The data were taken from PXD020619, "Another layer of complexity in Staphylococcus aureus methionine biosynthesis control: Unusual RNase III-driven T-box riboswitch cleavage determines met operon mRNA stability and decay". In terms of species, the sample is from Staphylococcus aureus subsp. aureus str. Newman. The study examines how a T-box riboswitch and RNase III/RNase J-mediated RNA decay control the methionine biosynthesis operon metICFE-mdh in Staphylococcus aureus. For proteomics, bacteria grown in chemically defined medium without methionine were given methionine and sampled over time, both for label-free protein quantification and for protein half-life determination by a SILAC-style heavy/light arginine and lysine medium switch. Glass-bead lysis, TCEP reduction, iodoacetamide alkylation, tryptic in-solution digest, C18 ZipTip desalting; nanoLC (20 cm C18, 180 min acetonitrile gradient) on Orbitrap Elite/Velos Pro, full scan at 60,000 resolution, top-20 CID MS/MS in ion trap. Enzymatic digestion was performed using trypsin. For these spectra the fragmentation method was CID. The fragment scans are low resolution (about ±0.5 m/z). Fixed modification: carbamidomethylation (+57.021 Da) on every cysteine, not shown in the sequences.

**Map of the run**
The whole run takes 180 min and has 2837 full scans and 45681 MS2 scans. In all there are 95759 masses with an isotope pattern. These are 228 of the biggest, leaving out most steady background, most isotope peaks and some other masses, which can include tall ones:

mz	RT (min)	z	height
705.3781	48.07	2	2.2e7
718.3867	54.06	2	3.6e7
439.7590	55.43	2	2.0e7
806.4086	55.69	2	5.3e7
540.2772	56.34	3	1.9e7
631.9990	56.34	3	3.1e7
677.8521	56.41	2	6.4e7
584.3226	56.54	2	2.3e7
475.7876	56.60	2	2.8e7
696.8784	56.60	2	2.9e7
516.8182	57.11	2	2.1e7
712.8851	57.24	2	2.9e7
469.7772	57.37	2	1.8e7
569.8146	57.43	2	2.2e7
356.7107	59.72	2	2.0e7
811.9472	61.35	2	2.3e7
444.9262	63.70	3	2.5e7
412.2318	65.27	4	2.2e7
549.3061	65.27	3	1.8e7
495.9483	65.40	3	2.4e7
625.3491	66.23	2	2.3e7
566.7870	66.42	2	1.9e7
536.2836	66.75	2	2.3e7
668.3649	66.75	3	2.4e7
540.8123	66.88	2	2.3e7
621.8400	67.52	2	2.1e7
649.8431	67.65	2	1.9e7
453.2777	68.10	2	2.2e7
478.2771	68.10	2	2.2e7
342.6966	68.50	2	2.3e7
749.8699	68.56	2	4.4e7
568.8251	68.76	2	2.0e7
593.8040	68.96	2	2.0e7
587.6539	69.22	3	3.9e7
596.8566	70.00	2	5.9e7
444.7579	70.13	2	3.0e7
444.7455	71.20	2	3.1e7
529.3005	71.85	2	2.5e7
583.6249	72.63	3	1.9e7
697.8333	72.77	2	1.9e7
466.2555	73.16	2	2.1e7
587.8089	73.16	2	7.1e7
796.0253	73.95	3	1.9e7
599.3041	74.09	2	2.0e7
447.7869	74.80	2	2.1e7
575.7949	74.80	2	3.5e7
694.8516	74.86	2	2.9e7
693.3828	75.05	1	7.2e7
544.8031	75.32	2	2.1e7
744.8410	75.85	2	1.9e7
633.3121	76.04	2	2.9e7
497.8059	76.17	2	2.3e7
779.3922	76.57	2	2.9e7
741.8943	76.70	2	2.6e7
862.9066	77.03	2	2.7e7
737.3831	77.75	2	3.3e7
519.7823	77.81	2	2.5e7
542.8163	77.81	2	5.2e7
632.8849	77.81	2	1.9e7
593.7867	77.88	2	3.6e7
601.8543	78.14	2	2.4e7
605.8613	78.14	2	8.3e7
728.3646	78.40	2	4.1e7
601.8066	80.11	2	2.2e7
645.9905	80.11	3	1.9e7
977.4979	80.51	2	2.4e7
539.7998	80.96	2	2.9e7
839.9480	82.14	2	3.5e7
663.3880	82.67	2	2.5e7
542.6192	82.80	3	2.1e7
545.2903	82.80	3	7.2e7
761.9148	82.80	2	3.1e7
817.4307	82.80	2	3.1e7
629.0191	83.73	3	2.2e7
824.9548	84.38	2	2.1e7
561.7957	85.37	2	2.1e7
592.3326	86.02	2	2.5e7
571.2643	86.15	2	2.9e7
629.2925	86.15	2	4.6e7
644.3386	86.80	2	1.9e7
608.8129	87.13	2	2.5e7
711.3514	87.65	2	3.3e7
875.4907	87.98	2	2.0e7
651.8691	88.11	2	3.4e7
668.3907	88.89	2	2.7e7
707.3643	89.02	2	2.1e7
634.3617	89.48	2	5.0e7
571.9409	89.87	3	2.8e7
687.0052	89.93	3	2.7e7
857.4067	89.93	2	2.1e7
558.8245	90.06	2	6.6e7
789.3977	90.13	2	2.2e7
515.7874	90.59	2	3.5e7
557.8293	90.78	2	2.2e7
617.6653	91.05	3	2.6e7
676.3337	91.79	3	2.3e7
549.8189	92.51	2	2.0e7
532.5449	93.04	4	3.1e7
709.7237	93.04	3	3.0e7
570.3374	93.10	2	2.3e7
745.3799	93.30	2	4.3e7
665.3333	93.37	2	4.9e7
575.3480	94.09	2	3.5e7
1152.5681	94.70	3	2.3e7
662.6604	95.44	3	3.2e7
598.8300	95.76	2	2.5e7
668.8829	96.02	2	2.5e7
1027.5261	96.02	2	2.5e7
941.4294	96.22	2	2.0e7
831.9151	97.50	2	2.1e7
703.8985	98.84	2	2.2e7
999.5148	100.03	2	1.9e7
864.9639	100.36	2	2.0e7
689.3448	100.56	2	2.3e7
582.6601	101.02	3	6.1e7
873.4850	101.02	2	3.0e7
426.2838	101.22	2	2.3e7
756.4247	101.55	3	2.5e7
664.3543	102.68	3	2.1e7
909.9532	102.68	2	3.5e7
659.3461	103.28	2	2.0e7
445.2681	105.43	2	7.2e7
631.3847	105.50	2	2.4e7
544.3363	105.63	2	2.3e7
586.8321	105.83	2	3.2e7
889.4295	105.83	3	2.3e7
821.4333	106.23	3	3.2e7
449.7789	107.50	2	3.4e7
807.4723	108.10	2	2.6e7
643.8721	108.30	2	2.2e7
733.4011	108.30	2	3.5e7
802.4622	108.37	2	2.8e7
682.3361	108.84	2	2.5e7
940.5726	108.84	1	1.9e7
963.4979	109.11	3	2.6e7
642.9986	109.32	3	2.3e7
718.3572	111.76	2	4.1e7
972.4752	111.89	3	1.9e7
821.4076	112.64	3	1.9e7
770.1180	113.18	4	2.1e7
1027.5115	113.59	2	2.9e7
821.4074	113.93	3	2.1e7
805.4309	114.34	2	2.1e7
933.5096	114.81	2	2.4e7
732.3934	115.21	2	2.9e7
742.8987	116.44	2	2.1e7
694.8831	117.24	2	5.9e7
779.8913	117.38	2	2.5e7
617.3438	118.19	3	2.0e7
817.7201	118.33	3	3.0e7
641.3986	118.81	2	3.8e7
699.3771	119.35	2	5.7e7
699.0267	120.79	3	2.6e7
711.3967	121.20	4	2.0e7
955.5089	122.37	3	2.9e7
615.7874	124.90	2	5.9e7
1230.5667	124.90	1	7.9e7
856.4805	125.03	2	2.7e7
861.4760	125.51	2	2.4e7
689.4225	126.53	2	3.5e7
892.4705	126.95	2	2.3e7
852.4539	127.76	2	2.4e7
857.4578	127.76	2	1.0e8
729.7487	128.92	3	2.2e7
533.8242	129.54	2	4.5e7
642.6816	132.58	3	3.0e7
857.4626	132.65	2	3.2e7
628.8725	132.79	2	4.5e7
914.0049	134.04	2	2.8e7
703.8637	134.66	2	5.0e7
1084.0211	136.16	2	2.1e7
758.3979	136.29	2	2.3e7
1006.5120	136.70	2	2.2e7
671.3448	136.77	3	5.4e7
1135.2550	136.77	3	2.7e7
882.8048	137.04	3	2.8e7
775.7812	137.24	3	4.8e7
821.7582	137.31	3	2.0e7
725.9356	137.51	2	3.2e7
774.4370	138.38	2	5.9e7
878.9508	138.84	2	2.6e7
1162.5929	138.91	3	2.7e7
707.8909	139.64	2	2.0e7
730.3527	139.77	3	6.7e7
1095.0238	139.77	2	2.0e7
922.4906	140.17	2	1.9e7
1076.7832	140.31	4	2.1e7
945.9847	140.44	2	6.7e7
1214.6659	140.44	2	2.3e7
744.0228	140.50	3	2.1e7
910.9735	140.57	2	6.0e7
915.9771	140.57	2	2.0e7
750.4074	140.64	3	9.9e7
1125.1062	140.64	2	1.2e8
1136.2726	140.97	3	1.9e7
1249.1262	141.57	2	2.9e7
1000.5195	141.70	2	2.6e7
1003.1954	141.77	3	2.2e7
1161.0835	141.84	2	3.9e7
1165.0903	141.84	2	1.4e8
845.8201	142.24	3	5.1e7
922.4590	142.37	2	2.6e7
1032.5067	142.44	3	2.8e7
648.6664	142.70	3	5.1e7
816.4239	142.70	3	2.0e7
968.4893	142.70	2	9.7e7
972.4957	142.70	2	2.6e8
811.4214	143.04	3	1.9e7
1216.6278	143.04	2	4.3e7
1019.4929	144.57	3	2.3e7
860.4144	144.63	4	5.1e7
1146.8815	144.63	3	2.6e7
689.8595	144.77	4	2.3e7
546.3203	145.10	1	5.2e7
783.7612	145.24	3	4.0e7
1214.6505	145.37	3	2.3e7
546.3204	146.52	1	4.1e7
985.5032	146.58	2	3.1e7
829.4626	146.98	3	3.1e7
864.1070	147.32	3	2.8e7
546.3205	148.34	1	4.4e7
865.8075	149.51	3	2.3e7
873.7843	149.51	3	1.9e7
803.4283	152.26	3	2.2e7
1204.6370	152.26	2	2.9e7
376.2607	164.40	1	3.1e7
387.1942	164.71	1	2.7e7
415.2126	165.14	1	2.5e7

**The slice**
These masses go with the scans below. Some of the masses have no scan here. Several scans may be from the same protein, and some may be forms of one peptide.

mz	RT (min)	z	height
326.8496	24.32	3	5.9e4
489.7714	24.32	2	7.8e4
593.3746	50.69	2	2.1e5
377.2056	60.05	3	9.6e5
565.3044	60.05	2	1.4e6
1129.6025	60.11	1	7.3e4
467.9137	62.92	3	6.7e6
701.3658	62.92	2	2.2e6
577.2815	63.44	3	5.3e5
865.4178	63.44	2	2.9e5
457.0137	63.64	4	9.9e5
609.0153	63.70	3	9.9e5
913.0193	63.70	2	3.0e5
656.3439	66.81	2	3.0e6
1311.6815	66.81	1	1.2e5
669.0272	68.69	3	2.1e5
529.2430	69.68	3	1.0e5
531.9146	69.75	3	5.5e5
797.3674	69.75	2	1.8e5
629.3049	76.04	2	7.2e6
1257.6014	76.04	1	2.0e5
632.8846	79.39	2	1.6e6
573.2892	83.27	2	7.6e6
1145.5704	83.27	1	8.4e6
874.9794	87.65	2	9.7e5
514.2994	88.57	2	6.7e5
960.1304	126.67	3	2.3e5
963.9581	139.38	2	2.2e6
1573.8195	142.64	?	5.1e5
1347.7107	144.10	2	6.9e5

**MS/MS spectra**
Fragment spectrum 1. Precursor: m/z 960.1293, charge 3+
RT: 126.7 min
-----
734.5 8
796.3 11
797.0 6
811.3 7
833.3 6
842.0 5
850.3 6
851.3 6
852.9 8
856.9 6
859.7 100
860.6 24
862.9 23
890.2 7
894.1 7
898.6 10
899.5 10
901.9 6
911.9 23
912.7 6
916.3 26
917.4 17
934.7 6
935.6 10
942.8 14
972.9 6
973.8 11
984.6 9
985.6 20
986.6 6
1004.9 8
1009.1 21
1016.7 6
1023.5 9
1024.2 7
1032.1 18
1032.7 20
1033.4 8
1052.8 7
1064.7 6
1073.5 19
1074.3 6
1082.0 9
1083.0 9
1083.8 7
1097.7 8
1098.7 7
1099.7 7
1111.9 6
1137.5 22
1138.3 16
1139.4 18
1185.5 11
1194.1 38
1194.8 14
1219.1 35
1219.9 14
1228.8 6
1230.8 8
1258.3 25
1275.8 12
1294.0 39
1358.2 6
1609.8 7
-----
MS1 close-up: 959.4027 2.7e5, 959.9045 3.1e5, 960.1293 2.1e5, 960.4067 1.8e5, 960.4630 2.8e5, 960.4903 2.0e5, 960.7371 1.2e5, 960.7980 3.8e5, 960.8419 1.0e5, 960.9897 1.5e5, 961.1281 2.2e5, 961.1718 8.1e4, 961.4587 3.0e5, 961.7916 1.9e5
Fragment matches: y6 734.5, y17(2+) 984.6, b9 1139.4, b16(2+) 972.9, b19(2+) +AEQ 1137.5, b20(3+) +I 796.3, y18-H2O(2+) 1032.1, b15(2+) or y8-H2O 916.3
Call: WETHEDILDNDAK[+8.0142]QQIAEQIQAQF
Confidence in the match: probable, 85%
Runners-up: none of these (unlikely, 15%)
Protein: Hit-family protein involved in cell-cycle regulation (NWMN_1729, A0A0H3K8Y9)

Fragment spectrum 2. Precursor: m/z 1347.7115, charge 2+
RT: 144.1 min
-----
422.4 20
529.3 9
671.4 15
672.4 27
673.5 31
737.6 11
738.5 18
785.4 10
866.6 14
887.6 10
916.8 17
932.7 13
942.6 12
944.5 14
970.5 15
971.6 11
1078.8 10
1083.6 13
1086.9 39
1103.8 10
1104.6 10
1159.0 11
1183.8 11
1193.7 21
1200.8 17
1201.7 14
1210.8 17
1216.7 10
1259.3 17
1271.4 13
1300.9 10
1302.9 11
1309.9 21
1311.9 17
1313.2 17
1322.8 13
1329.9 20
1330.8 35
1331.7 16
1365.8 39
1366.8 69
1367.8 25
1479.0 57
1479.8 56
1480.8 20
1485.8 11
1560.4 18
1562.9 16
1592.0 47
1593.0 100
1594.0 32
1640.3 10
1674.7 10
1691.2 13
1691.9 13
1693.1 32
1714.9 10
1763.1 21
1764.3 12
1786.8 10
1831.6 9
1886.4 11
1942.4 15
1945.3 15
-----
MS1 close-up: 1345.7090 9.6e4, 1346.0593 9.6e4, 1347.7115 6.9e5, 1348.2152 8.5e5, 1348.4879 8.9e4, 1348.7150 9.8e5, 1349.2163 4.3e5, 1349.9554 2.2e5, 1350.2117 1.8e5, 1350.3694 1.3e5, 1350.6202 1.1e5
Fragment matches: y4 422.4, y7 +SEV 737.6, y8 +E 866.6, y10 +IV 1078.8, y11 +D 1193.7, y13 +GD 1365.8, y14 +L 1479.0, y15 +L 1592.0, y16 +V 1691.2, b10 1103.8, b11 +L 1216.7, b12 +L 1329.9, b6-H2O 671.4, b6-NH3 672.4, b12-H2O 1311.9, y14 13C 1479.8
Call: QFIGNEPFAVLLGDDIVESEVPAVK[+8.0142]
Confidence in the match: probable, 90%
Protein: UTP--glucose-1-phosphate uridylyltransferase (gtaB, Q99RD4)

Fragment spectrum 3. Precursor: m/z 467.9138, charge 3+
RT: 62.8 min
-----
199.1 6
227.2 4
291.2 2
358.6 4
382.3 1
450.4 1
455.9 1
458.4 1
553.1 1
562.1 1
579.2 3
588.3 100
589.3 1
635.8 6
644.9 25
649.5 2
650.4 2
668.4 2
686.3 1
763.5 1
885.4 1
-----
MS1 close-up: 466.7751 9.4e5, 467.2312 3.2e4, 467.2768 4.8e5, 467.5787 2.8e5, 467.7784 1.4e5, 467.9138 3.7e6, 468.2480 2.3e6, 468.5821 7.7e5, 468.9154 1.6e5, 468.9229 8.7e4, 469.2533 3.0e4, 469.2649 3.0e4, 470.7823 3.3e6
Fragment matches: y5(2+) 358.6, y9(2+) 588.3, y10(2+) +L 644.9, b2 +IL 227.2, b6 686.3, y9-H2O(2+) 579.2, y10-H2O(2+) 635.8, a2 199.1
Call: ILSQEDYFDK[+8.0142]K[+8.0142]
Confidence in the match: confident, 99%
Protein: Transcriptional regulator SarA (sarA, A6QES8)

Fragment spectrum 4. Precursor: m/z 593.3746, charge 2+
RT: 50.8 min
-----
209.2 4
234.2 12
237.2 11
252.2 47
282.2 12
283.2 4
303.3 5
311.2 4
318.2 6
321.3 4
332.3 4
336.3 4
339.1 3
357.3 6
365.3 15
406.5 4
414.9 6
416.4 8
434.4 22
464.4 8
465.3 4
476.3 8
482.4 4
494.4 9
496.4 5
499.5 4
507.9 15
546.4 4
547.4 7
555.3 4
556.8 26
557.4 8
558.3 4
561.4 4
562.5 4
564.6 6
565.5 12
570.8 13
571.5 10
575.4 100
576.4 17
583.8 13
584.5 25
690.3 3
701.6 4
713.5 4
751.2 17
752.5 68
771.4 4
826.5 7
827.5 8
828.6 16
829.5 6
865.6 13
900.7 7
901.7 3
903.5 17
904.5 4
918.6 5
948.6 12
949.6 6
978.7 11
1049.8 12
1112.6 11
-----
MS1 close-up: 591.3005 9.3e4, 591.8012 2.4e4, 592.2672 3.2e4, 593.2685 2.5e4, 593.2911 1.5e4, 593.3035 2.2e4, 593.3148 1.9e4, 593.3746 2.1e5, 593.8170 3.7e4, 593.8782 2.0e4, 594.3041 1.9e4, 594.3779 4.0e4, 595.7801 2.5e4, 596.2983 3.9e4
Fragment matches: y8 752.5, y9 +I 865.6, y10 +I 978.7, y11 +A 1049.8, b3 +K[+8.0142]AI 321.3, b4 +I 434.4, b10 900.7, y5-NH3 496.4, b3-H2O 303.3, b4-H2O 416.4, b8-NH3 713.5, a4 406.5, b10 13C 901.7
Call: K[+8.0142]AIIPAAGLGTR[+10.0083]
Confidence in the match: confident, 99%
Protein: UTP--glucose-1-phosphate uridylyltransferase (gtaB, Q99RD4)

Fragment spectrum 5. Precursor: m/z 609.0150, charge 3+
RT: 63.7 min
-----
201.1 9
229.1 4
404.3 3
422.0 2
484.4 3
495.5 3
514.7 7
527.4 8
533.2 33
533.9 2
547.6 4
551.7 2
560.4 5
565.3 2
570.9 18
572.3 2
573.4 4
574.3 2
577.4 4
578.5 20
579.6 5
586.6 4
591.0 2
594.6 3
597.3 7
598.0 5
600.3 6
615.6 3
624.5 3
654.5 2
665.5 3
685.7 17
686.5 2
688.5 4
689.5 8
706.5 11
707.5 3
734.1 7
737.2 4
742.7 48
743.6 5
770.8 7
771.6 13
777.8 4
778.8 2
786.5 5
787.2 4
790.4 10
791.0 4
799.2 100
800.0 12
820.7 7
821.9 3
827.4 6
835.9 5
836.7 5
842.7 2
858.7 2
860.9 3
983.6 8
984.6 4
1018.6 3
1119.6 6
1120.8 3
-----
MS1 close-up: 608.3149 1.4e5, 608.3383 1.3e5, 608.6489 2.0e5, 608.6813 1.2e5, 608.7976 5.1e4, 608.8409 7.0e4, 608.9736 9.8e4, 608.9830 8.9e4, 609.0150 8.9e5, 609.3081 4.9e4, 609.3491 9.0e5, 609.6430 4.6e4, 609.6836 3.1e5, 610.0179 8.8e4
Fragment matches: y5 578.5, y7 +K[+8.0142]Q 842.7, y7(2+) 422.0, y11(2+) 685.7, y12(2+) +N 742.7, y13(2+) +I 799.2, y13(3+) 533.2, y14(3+) +I 570.9, b8 983.6, b10(2+) +K[+8.0142]Q 624.5, b13(2+) +PQV 786.5, a2 201.1, y6 or b6 706.5, y5 13C 579.6, b8 13C 984.6
Call: DIINHLNYK[+8.0142]QPQVVK[+8.0142]
Confidence in the match: confident, 99%
Protein: Transcriptional regulator SarA (sarA, A6QES8)

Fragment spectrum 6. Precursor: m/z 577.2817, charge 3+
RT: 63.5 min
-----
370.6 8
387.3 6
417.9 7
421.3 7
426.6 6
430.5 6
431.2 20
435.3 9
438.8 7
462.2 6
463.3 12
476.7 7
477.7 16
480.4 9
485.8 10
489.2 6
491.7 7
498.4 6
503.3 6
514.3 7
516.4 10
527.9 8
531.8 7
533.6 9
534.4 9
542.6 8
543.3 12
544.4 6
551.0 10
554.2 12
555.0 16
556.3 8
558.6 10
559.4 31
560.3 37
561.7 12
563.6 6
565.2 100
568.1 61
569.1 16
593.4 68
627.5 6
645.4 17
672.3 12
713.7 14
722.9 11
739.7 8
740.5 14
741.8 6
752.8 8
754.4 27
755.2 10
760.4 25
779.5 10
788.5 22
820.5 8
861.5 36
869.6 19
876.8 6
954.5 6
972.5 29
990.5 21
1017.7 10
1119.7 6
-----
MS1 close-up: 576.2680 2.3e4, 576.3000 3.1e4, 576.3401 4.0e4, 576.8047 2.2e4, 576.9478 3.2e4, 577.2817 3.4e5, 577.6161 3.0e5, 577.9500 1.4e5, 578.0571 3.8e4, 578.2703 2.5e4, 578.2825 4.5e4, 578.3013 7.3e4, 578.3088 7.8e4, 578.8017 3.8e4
Fragment matches: y3 +TMK[+8.0142] 387.3, y4 +E 516.4, y5 +E 645.4, y6 +D 760.4, y7 +T 861.5, y7(2+) 431.2, y8 +E 990.5, b5 480.4, b6 +I 593.4, b7 +F 740.5, b8 +E 869.6, b8(2+) 435.3, b9(2+) +T 485.8, b10(2+) +D 543.3, b12(2+) +EE 672.3, b13(2+) +T 722.9, y4-H2O 498.4, y8-H2O 972.5, y9-H2O(2+) 560.3, b5-NH3 463.3, b10-H2O(2+) 534.4, b14-H2O(2+) 779.5, b14(2+) or y14-H2O(2+) 788.5
Call: K[+8.0142]ASANIFETDEETMK[+8.0142]
Confidence in the match: confident, 99%
Protein: Hit-family protein involved in cell-cycle regulation (NWMN_1729, A0A0H3K8Y9)

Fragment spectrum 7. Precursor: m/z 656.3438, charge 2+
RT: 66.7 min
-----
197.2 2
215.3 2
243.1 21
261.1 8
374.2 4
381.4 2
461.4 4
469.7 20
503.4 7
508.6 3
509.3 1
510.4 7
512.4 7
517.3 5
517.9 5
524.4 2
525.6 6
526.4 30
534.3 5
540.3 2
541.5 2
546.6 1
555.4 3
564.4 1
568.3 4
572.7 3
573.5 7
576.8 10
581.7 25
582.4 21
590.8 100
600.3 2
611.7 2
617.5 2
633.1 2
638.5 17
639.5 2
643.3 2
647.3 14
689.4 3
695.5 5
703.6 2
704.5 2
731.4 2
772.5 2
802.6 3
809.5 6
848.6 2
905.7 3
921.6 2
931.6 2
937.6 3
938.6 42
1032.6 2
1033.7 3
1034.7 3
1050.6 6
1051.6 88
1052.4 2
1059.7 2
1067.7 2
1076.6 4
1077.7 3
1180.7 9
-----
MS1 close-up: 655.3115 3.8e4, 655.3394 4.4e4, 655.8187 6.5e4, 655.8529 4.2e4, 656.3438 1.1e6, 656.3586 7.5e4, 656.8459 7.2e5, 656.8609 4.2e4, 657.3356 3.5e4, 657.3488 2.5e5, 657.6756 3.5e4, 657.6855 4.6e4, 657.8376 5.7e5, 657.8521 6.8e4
Fragment matches: y2 +EL 261.1, y3 +I 374.2, y4 +E 503.4, y5 +N 617.5, y7 +AN 802.6, y8 +E 931.6, b3 +R[+10.0083]IT 381.4, b4 +E 510.4, b6 +AN 695.5, b7 +N 809.5, b8 +E 938.6, b8(2+) 469.7, b9 +I 1051.6, b9(2+) 526.4, b10 +E 1180.7, b10(2+) 590.8, y2-H2O 243.1, b5-NH3 564.4, b9-H2O 1033.7, precursor-H2O(2+) 647.3
Call: R[+10.0083]ITEANNEIEL
Confidence in the match: confident, 99%
Protein: Transcriptional regulator SarA (sarA, A6QES8)

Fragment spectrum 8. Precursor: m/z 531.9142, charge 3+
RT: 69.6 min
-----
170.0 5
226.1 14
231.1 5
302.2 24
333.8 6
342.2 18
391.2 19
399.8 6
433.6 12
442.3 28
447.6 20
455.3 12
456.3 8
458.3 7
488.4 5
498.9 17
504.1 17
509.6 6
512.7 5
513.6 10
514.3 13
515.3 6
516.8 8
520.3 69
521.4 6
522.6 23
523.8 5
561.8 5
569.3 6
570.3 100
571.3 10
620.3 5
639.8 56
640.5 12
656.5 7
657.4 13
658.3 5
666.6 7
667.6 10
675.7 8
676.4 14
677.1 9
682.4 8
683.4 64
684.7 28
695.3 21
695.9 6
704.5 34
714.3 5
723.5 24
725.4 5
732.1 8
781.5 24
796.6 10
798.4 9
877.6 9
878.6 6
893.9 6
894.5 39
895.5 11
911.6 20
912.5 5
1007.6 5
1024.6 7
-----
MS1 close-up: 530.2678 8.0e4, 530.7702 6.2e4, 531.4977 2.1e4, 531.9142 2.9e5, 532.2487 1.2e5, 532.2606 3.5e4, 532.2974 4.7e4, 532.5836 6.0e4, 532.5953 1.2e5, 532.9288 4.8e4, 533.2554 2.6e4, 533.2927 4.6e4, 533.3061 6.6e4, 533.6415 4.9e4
Fragment matches: y2 +AK[+8.0142] 226.1, y4 +ND 455.3, y5 +D 570.3, y6 +L 683.4, y7 +I 796.6, y8 +D 911.6, y11(2+) +THE 639.8, y12(2+) +E 704.5, b6 798.4, b6(2+) 399.8, b8 +IL 1024.6, y8-NH3 894.5, b5(2+) or y6(2+) 342.2, y5 13C 571.3, y8-NH3 13C 895.5, y8 13C 912.5
Call: WETHEDILDNDAK[+8.0142]
Confidence in the match: confident, 99%
Protein: Hit-family protein involved in cell-cycle regulation (NWMN_1729, A0A0H3K8Y9)

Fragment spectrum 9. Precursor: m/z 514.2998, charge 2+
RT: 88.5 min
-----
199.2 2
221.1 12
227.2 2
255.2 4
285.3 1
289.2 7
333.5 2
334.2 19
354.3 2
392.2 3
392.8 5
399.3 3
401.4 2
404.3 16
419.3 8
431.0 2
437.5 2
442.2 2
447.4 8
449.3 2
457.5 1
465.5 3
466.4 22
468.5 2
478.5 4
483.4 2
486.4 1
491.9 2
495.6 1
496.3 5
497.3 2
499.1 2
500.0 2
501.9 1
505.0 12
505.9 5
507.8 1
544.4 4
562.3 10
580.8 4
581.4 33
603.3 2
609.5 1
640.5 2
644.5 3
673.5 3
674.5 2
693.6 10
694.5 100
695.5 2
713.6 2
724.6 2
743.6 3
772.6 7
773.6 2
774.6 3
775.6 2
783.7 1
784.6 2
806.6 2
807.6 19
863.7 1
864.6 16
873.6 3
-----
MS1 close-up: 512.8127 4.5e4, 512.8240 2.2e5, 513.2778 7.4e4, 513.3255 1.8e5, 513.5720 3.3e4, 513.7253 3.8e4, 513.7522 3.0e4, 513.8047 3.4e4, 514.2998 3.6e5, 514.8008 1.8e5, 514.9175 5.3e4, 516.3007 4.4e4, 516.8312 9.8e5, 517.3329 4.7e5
Fragment matches: y4 466.4, y5 +D 581.4, y6 +I 694.5, y7 +I 807.6, y7(2+) 404.3, y8 +G 864.6, b2 +YG 221.1, b3 +I 334.2, b4 +I 447.4, b5 +D 562.3, b7 +PL 772.6, b8 +T 873.6, b5-H2O 544.4, y6 13C 695.5, b7 13C 773.6
Call: YGIIDPLTK[+8.0142]
Confidence in the match: confident, 99%
Protein: UTP--glucose-1-phosphate uridylyltransferase (gtaB, Q99RD4)

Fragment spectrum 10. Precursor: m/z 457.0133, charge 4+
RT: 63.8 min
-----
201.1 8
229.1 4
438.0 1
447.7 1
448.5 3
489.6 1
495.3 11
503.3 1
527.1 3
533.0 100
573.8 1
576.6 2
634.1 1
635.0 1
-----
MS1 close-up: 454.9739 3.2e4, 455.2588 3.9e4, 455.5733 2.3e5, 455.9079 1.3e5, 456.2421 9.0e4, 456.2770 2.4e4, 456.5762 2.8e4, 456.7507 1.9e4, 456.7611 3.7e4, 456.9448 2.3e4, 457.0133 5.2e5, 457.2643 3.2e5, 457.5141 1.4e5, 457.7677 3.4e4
Fragment matches: y12(3+) 495.3, y13(3+) +I 533.0, b2 +DI 229.1, a2 201.1
Call: DIINHLNYK[+8.0142]QPQVVK[+8.0142]
Confidence in the match: possible, 60%
Runners-up: none of these (possible, 40%)
Protein: Transcriptional regulator SarA (sarA, A6QES8), if the peptide is right

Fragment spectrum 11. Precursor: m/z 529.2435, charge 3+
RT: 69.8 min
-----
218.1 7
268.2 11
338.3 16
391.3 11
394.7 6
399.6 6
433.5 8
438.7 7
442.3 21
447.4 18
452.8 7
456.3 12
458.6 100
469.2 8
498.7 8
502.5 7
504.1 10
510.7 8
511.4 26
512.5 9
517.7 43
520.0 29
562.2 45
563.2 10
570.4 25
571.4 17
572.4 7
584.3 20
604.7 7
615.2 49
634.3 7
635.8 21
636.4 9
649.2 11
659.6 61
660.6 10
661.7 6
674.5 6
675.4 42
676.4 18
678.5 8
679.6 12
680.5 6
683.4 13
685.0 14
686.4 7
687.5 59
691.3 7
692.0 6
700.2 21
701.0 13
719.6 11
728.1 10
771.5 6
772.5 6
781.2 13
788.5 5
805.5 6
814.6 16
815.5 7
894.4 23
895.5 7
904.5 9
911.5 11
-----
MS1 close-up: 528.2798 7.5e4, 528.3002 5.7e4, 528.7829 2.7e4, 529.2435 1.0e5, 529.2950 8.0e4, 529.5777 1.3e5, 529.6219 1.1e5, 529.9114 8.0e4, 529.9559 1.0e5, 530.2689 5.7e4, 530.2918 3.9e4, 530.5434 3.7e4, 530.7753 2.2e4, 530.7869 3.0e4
Against scan 8, this peptide measures about 8.01 Da lighter. Shifted by that mass, divided by the ion's charge: scan 8's y2 to 218.1, y5 to 562.2, y6 to 675.4, y7 to 788.5, y11(2+) to 635.8.
Fragment matches: y2 +AK 218.1, y5 +DND 562.2, y6 +L 675.4, y6(2+) 338.3, y7 +I 788.5, y7(2+) 394.7, y11(2+) 635.8, y12(2+) +E 700.2, b5 683.4, b7 +DI 911.5, b7(2+) 456.3, b9(2+) +LD 570.4, b11(2+) +ND 685.0, y7-NH3 771.5, y4 or b7-H2O(2+) 447.4, y5 13C 563.2, y6 13C 676.4
Call: WETHEDILDNDAK
Confidence in the match: confident, 99%
Protein: Hit-family protein involved in cell-cycle regulation (NWMN_1729, A0A0H3K8Y9)

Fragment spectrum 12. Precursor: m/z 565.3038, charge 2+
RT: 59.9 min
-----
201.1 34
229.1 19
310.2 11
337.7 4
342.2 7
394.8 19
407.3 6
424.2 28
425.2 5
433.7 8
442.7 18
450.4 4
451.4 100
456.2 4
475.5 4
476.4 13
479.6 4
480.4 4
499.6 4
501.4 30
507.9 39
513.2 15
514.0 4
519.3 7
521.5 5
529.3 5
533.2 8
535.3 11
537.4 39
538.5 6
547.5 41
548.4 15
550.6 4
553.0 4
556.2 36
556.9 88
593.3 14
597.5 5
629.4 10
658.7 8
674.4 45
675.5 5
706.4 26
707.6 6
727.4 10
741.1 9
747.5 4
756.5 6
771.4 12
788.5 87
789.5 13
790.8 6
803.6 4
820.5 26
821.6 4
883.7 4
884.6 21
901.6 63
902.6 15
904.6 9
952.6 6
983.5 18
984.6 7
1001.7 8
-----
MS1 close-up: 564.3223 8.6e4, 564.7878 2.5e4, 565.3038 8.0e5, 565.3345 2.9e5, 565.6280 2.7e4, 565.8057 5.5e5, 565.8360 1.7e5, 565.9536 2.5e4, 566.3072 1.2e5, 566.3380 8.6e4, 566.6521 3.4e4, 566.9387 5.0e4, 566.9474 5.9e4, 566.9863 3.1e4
Compared with scan 5, the neutral mass is about 695.43 Da lighter. Recurring here: scan 5's b8. Shifted by that mass, divided by the ion's charge: scan 5's y11(2+) to 337.7 (y5(2+) here), y12(2+) to 394.8 (y6(2+) here), y13(2+) to 451.4 (y7(2+) here).
Fragment matches: y2 +YK 310.2, y3 +N 424.2, y4 +L 537.4, y5 +H 674.4, y5(2+) 337.7, y6 +N 788.5, y6(2+) 394.8, y7 +I 901.6, y7(2+) 451.4, y8(2+) +I 507.9, b2 +DI 229.1, b3 +I 342.2, b4 +N 456.2, b5 +H 593.3, b6 +L 706.4, b7 +N 820.5, b8 +Y 983.5, y3-NH3 407.3, y4-H2O 519.3, y6-NH3 771.4, y7-NH3 884.6, b7-NH3 803.6, a2 201.1, precursor-H2O(2+) 556.2, y3 13C 425.2, y4 13C 538.5, y5 13C 675.5, b6 13C 707.6, y6 13C 789.5, b7 13C 821.6, y7 13C 902.6, b8 13C 984.6
Call: DIINHLNYK
Confidence in the match: confident, 99%
Protein: Transcriptional regulator SarA (sarA, A6QES8)

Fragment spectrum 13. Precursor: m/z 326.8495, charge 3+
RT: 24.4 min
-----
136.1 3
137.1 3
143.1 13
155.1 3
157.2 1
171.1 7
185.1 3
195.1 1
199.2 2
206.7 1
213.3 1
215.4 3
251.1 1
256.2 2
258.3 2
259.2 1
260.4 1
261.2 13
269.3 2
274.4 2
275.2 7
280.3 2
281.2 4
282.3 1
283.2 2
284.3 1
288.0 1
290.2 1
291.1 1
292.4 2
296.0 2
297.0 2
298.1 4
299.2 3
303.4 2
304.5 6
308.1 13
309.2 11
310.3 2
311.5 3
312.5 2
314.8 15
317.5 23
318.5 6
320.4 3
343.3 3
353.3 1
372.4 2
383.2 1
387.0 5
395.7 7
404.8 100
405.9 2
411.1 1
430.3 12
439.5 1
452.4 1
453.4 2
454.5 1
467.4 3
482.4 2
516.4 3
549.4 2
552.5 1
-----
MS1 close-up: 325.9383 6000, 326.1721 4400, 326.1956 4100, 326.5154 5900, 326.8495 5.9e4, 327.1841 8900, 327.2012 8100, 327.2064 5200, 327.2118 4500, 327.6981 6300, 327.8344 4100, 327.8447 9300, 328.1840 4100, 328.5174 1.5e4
Fragment matches: y1 +R[+10.0083] 185.1, y2 +A 256.2, y3 +S 343.3, y4 +S 430.3, y8(2+) 404.8, b2 +GL 171.1, b6 549.4, b6(2+) 275.2, a2 143.1, y6(2+) or y9(3+) 308.1
Call: GLGHAISSAR[+10.0083]
Confidence in the match: probable, 90%
Protein: UTP--glucose-1-phosphate uridylyltransferase (gtaB, Q99RD4)

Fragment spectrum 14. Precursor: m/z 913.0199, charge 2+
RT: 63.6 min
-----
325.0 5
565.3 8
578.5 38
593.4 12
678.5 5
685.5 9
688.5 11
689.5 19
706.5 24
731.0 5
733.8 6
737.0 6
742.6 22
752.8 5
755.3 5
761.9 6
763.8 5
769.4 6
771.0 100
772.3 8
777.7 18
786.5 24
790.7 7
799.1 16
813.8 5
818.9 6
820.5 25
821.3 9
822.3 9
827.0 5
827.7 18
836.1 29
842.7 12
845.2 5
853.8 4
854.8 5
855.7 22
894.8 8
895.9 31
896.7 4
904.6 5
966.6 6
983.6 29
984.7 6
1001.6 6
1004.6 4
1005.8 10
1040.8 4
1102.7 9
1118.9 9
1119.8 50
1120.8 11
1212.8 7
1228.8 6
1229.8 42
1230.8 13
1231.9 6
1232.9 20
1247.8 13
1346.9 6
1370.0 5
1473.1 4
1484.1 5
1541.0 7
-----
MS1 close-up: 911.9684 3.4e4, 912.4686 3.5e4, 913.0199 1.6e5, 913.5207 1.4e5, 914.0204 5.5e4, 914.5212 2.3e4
Same neutral mass as scan 5, in a different charge state and at about the same time. The peaks in common include that scan's b8, b13(2+), y5, y7, y11(2+), y12(2+) and y13(2+).
Fragment matches: y5 578.5, y7 +K[+8.0142]Q 842.7, y8 +Y 1005.8, y9 +N 1119.8, y10 +L 1232.9, y11 +H 1370.0, y11(2+) 685.5, y12 +N 1484.1, y12(2+) 742.6, y13(2+) +I 799.1, y14(2+) +I 855.7, b5 593.4, b7 +LN 820.5, b8 +Y 983.6, b10 +K[+8.0142]Q 1247.8, b12(2+) +PQ 737.0, b13(2+) +V 786.5, b14(2+) +V 836.1, b8-NH3 966.6, b10-H2O 1229.8, a6 678.5, b6-H2O or y6-H2O 688.5, b6-NH3 or y6-NH3 689.5, b6 or y6 706.5, b9-NH3 or y9-NH3 1102.7, b7 13C 821.3, b8 13C 984.7, y9 13C 1120.8, b10-H2O 13C 1230.8
Call: DIINHLNYK[+8.0142]QPQVVK[+8.0142]
Confidence in the match: confident, 99%
Protein: Transcriptional regulator SarA (sarA, A6QES8)

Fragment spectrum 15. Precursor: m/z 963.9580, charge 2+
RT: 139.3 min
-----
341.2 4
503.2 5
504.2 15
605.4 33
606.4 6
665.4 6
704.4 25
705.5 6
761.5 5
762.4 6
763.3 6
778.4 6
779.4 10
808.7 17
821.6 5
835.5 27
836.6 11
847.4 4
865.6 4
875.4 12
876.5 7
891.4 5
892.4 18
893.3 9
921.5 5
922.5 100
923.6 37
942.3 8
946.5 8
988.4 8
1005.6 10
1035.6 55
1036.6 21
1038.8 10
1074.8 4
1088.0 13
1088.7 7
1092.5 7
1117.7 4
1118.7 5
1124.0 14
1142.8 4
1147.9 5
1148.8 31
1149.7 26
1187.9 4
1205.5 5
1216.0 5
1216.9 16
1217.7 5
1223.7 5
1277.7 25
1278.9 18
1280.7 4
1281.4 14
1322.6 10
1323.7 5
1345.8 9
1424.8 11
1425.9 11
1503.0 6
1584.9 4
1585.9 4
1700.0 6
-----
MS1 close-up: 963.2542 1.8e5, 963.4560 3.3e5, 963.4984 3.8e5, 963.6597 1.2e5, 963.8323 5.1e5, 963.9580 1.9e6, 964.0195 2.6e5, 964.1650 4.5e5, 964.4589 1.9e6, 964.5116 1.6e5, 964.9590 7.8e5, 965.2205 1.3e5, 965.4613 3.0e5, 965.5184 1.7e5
Fragment matches: y3 +ADK[+8.0142] 341.2, y4 +Y 504.2, y5 +T 605.4, y6 +V 704.4, y7 +M 835.5, y8 +S 922.5, y9 +L 1035.6, y10 +L 1148.8, y11 +E 1277.7, y12 +F 1424.8, y13 +C 1584.9, b4 503.2, b6 +FE 779.4, b7 +L 892.4, b8 +L 1005.6, b9 +S 1092.5, b10 +M 1223.7, b11 +V 1322.6, b6-NH3 762.4, b7-NH3 875.4, b8-NH3 988.4, b10-H2O 1205.5, y5 13C 606.4, y6 13C 705.5, y7 13C 836.6, b7-NH3 13C 876.5, b7 13C 893.3, y8 13C 923.6, y9 13C 1036.6, y10 13C 1149.7, b11 13C 1323.7, y12 13C 1425.9, y13 13C 1585.9
Call: INDCFELLSMVTYADK[+8.0142]
Confidence in the match: confident, 99%
Protein: Transcriptional regulator SarA (sarA, A6QES8)

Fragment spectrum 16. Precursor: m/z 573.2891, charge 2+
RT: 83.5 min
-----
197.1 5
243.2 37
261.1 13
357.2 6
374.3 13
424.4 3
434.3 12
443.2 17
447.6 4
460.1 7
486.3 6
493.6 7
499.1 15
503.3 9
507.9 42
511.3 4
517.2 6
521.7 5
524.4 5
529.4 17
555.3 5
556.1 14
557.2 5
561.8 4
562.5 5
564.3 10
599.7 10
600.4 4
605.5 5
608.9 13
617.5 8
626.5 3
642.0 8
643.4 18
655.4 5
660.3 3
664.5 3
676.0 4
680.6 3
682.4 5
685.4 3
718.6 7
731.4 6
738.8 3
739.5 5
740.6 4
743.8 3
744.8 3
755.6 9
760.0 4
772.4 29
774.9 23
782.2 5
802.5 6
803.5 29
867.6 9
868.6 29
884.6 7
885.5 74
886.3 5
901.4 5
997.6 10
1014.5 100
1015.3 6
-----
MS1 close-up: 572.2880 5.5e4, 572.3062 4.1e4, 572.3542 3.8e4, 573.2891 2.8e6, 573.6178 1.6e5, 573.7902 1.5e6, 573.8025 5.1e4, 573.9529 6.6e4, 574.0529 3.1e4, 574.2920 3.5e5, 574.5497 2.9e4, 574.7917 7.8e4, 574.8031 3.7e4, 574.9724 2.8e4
Relative to scan 7, the neutral mass is about 166.11 Da lighter. Shared peaks include scan 7's y2, y3, y4, y5 and y7. Moved by the same mass: scan 7's b6 to 529.4 (b5 here), b7 to 643.4 (b6 here), b8 to 772.4 (b7 here), b9 to 885.5 (b8 here), b10 to 1014.5 (b9 here).
Fragment matches: y2 +EL 261.1, y3 +I 374.3, y4 +E 503.3, y5 +N 617.5, y6 +N 731.4, y7 +A 802.5, b5 529.4, b6 +N 643.4, b7 +E 772.4, b8 +I 885.5, b9 +E 1014.5, y5-NH3 600.4, b5-H2O 511.3, b8-H2O 867.6, b9-NH3 997.6, precursor-H2O(2+) 564.3, b8 13C 886.3
Call: ITEANNEIEL
Confidence in the match: confident, 99%
Protein: Transcriptional regulator SarA (sarA, A6QES8)

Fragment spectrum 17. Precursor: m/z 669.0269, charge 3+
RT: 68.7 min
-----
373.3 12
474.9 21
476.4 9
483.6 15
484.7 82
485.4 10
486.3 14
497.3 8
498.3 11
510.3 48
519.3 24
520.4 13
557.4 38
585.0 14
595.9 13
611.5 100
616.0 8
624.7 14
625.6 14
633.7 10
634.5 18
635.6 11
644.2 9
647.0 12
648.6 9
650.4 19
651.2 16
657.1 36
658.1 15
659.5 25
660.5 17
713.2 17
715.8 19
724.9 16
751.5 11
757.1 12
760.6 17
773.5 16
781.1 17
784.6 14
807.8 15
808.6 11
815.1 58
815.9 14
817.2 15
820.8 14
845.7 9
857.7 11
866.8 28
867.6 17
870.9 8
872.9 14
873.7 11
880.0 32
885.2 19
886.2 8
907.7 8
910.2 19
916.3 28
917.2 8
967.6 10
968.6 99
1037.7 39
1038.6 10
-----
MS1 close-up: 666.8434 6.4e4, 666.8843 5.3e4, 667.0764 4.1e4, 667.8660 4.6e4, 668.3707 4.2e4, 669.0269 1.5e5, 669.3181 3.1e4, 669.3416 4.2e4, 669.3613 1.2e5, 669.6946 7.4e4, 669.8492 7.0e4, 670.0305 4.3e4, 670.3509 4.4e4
Fragment matches: y3 +MGR[+10.0083] 373.3, y4 +I 486.3, y5 +A 557.4, y7 +NL 784.6, y9 +PS 968.6, y9(2+) 484.7, y17(2+) 880.0, b10 1037.7, b10(2+) 519.3, b12(2+) +PS 611.5, b14(2+) +NL 724.9, b15(2+) +A 760.6, b16(2+) +I 817.2, b10 13C 1038.6
Call: FVEK[+8.0142]PAQGTAPSNLAIMGR[+10.0083]
Confidence in the match: confident, 99%
Protein: UTP--glucose-1-phosphate uridylyltransferase (gtaB, Q99RD4)

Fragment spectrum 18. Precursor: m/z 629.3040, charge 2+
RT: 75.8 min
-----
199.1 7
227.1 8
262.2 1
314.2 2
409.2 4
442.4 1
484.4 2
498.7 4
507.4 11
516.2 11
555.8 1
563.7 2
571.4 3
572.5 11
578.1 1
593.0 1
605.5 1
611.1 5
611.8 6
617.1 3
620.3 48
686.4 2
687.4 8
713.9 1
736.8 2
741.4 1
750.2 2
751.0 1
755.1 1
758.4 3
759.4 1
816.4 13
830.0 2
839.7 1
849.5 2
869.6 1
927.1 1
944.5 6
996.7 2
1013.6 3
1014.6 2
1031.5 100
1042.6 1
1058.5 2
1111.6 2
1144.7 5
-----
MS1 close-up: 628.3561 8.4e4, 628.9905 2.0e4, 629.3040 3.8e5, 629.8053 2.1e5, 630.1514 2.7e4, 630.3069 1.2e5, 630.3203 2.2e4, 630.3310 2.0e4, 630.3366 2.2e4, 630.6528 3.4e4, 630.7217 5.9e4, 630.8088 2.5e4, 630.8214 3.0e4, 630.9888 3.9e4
Against scan 3, this peptide measures about 144.13 Da lighter. Shared peaks include scan 3's b2 and b6. Shifted by that mass, divided by the ion's charge: scan 3's y9(2+) to 516.2 (y8(2+) here).
Fragment matches: y2 +DK 262.2, y4 +YF 572.5, y5 +D 687.4, y6 +E 816.4, y7 +Q 944.5, y8 +S 1031.5, y8(2+) 516.2, y9 +L 1144.7, b2 +IL 227.1, b5 +SQE 571.4, b6 +D 686.4, b8 +YF 996.7, b9 +D 1111.6, y8-H2O 1013.6, y8-H2O(2+) 507.4, a2 199.1, precursor-H2O(2+) 620.3, y8-H2O 13C 1014.6
Call: ILSQEDYFDK
Confidence in the match: confident, 99%
Protein: Transcriptional regulator SarA (sarA, A6QES8)

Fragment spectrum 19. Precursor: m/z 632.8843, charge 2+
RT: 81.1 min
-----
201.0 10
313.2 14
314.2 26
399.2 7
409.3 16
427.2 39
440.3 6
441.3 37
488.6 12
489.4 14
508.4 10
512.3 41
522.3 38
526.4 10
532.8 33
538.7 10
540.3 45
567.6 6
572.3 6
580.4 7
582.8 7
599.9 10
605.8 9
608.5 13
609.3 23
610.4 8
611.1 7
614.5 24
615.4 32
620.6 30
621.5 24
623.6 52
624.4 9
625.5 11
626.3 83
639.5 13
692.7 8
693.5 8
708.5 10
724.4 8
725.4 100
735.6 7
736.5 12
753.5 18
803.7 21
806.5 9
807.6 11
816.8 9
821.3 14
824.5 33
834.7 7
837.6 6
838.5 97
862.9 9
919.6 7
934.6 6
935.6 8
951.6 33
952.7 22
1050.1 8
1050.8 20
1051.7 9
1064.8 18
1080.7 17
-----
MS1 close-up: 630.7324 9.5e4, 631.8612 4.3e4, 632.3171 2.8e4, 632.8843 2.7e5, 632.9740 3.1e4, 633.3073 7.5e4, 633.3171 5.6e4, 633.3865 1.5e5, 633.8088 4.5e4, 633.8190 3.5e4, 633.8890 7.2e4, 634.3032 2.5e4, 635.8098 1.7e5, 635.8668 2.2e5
Fragment matches: y2 +QR[+10.0083] 313.2, y3 +Q 441.3, y4 +A 512.3, y5 +N 626.3, y6 +V 725.4, y7 +L 838.5, y8 +I 951.6, y9 +L 1064.8, y9(2+) 532.8, b3 +TVL 314.2, b4 +I 427.2, b5 +L 540.3, b6 +V 639.5, b7 +N 753.5, b8 +A 824.5, b10 +QQ 1080.7, y5-NH3 609.3, b4-H2O 409.3, b5-H2O 522.3, b7-H2O 735.6, b7-NH3 736.5, b8-H2O 806.5, b8-NH3 807.6, b9-NH3 935.6, a4 399.2, precursor-H2O(2+) 623.6, y5-NH3 13C 610.4
Call: TVLILVNAQQR[+10.0083]
Confidence in the match: confident, 99%
Protein: Transcriptional regulator SarA (sarA, A6QES8)

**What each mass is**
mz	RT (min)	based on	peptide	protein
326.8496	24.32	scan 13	GLGHAISSAR[+10.0083]	gtaB
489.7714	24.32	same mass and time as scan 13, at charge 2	GLGHAISSAR[+10.0083]	gtaB
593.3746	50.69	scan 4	K[+8.0142]AIIPAAGLGTR[+10.0083]	gtaB
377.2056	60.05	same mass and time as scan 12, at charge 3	DIINHLNYK	sarA
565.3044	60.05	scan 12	DIINHLNYK	sarA
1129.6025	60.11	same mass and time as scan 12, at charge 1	DIINHLNYK	sarA
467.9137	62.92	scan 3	ILSQEDYFDK[+8.0142]K[+8.0142]	sarA
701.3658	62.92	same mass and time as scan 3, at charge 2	ILSQEDYFDK[+8.0142]K[+8.0142]	sarA
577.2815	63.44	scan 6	K[+8.0142]ASANIFETDEETMK[+8.0142]	Hit-family protein involved in cell-cycle regulation (A0A0H3K8Y9)
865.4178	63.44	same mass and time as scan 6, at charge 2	K[+8.0142]ASANIFETDEETMK[+8.0142]	Hit-family protein involved in cell-cycle regulation (A0A0H3K8Y9)
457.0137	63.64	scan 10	DIINHLNYK[+8.0142]QPQVVK[+8.0142] (uncertain)	sarA, if the peptide is right
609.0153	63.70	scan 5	DIINHLNYK[+8.0142]QPQVVK[+8.0142]	sarA
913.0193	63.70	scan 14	DIINHLNYK[+8.0142]QPQVVK[+8.0142]	sarA
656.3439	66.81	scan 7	R[+10.0083]ITEANNEIEL	sarA
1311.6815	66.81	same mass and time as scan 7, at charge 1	R[+10.0083]ITEANNEIEL	sarA
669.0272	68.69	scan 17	FVEK[+8.0142]PAQGTAPSNLAIMGR[+10.0083]	gtaB
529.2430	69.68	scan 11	WETHEDILDNDAK	Hit-family protein involved in cell-cycle regulation (A0A0H3K8Y9)
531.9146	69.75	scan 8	WETHEDILDNDAK[+8.0142]	Hit-family protein involved in cell-cycle regulation (A0A0H3K8Y9)
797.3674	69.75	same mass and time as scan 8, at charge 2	WETHEDILDNDAK[+8.0142]	Hit-family protein involved in cell-cycle regulation (A0A0H3K8Y9)
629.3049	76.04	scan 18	ILSQEDYFDK	sarA
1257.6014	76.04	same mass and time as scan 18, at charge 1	ILSQEDYFDK	sarA
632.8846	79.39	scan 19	TVLILVNAQQR[+10.0083]	sarA
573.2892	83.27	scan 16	ITEANNEIEL	sarA
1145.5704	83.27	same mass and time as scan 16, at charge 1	ITEANNEIEL	sarA
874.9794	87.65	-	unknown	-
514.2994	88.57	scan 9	YGIIDPLTK[+8.0142]	gtaB
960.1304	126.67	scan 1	WETHEDILDNDAK[+8.0142]QQIAEQIQAQF	Hit-family protein involved in cell-cycle regulation (A0A0H3K8Y9)
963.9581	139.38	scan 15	INDCFELLSMVTYADK[+8.0142]	sarA
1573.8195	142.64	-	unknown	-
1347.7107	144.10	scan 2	QFIGNEPFAVLLGDDIVESEVPAVK[+8.0142]	gtaB

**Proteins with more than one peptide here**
- Scans 1, 6, 8 and 11: 3 peptides of Hit-family protein involved in cell-cycle regulation (NWMN_1729, A0A0H3K8Y9). These scans cover residues 45-59 and 117-140 of its 140 residues.
- Scans 2, 4, 9, 13 and 17: 5 peptides of UTP--glucose-1-phosphate uridylyltransferase (gtaB, Q99RD4). These scans cover residues 6-17, 109-143, 170-178 and 188-206 of its 288 residues.
- Scans 3, 5, 7, 12, 14, 15, 16, 18 and 19: 8 peptides of Transcriptional regulator SarA (sarA, A6QES8). These scans cover residues 6-21, 55-69, 73-83, 91-101 and 114-124 of its 124 residues. Scan 10 may belong here too.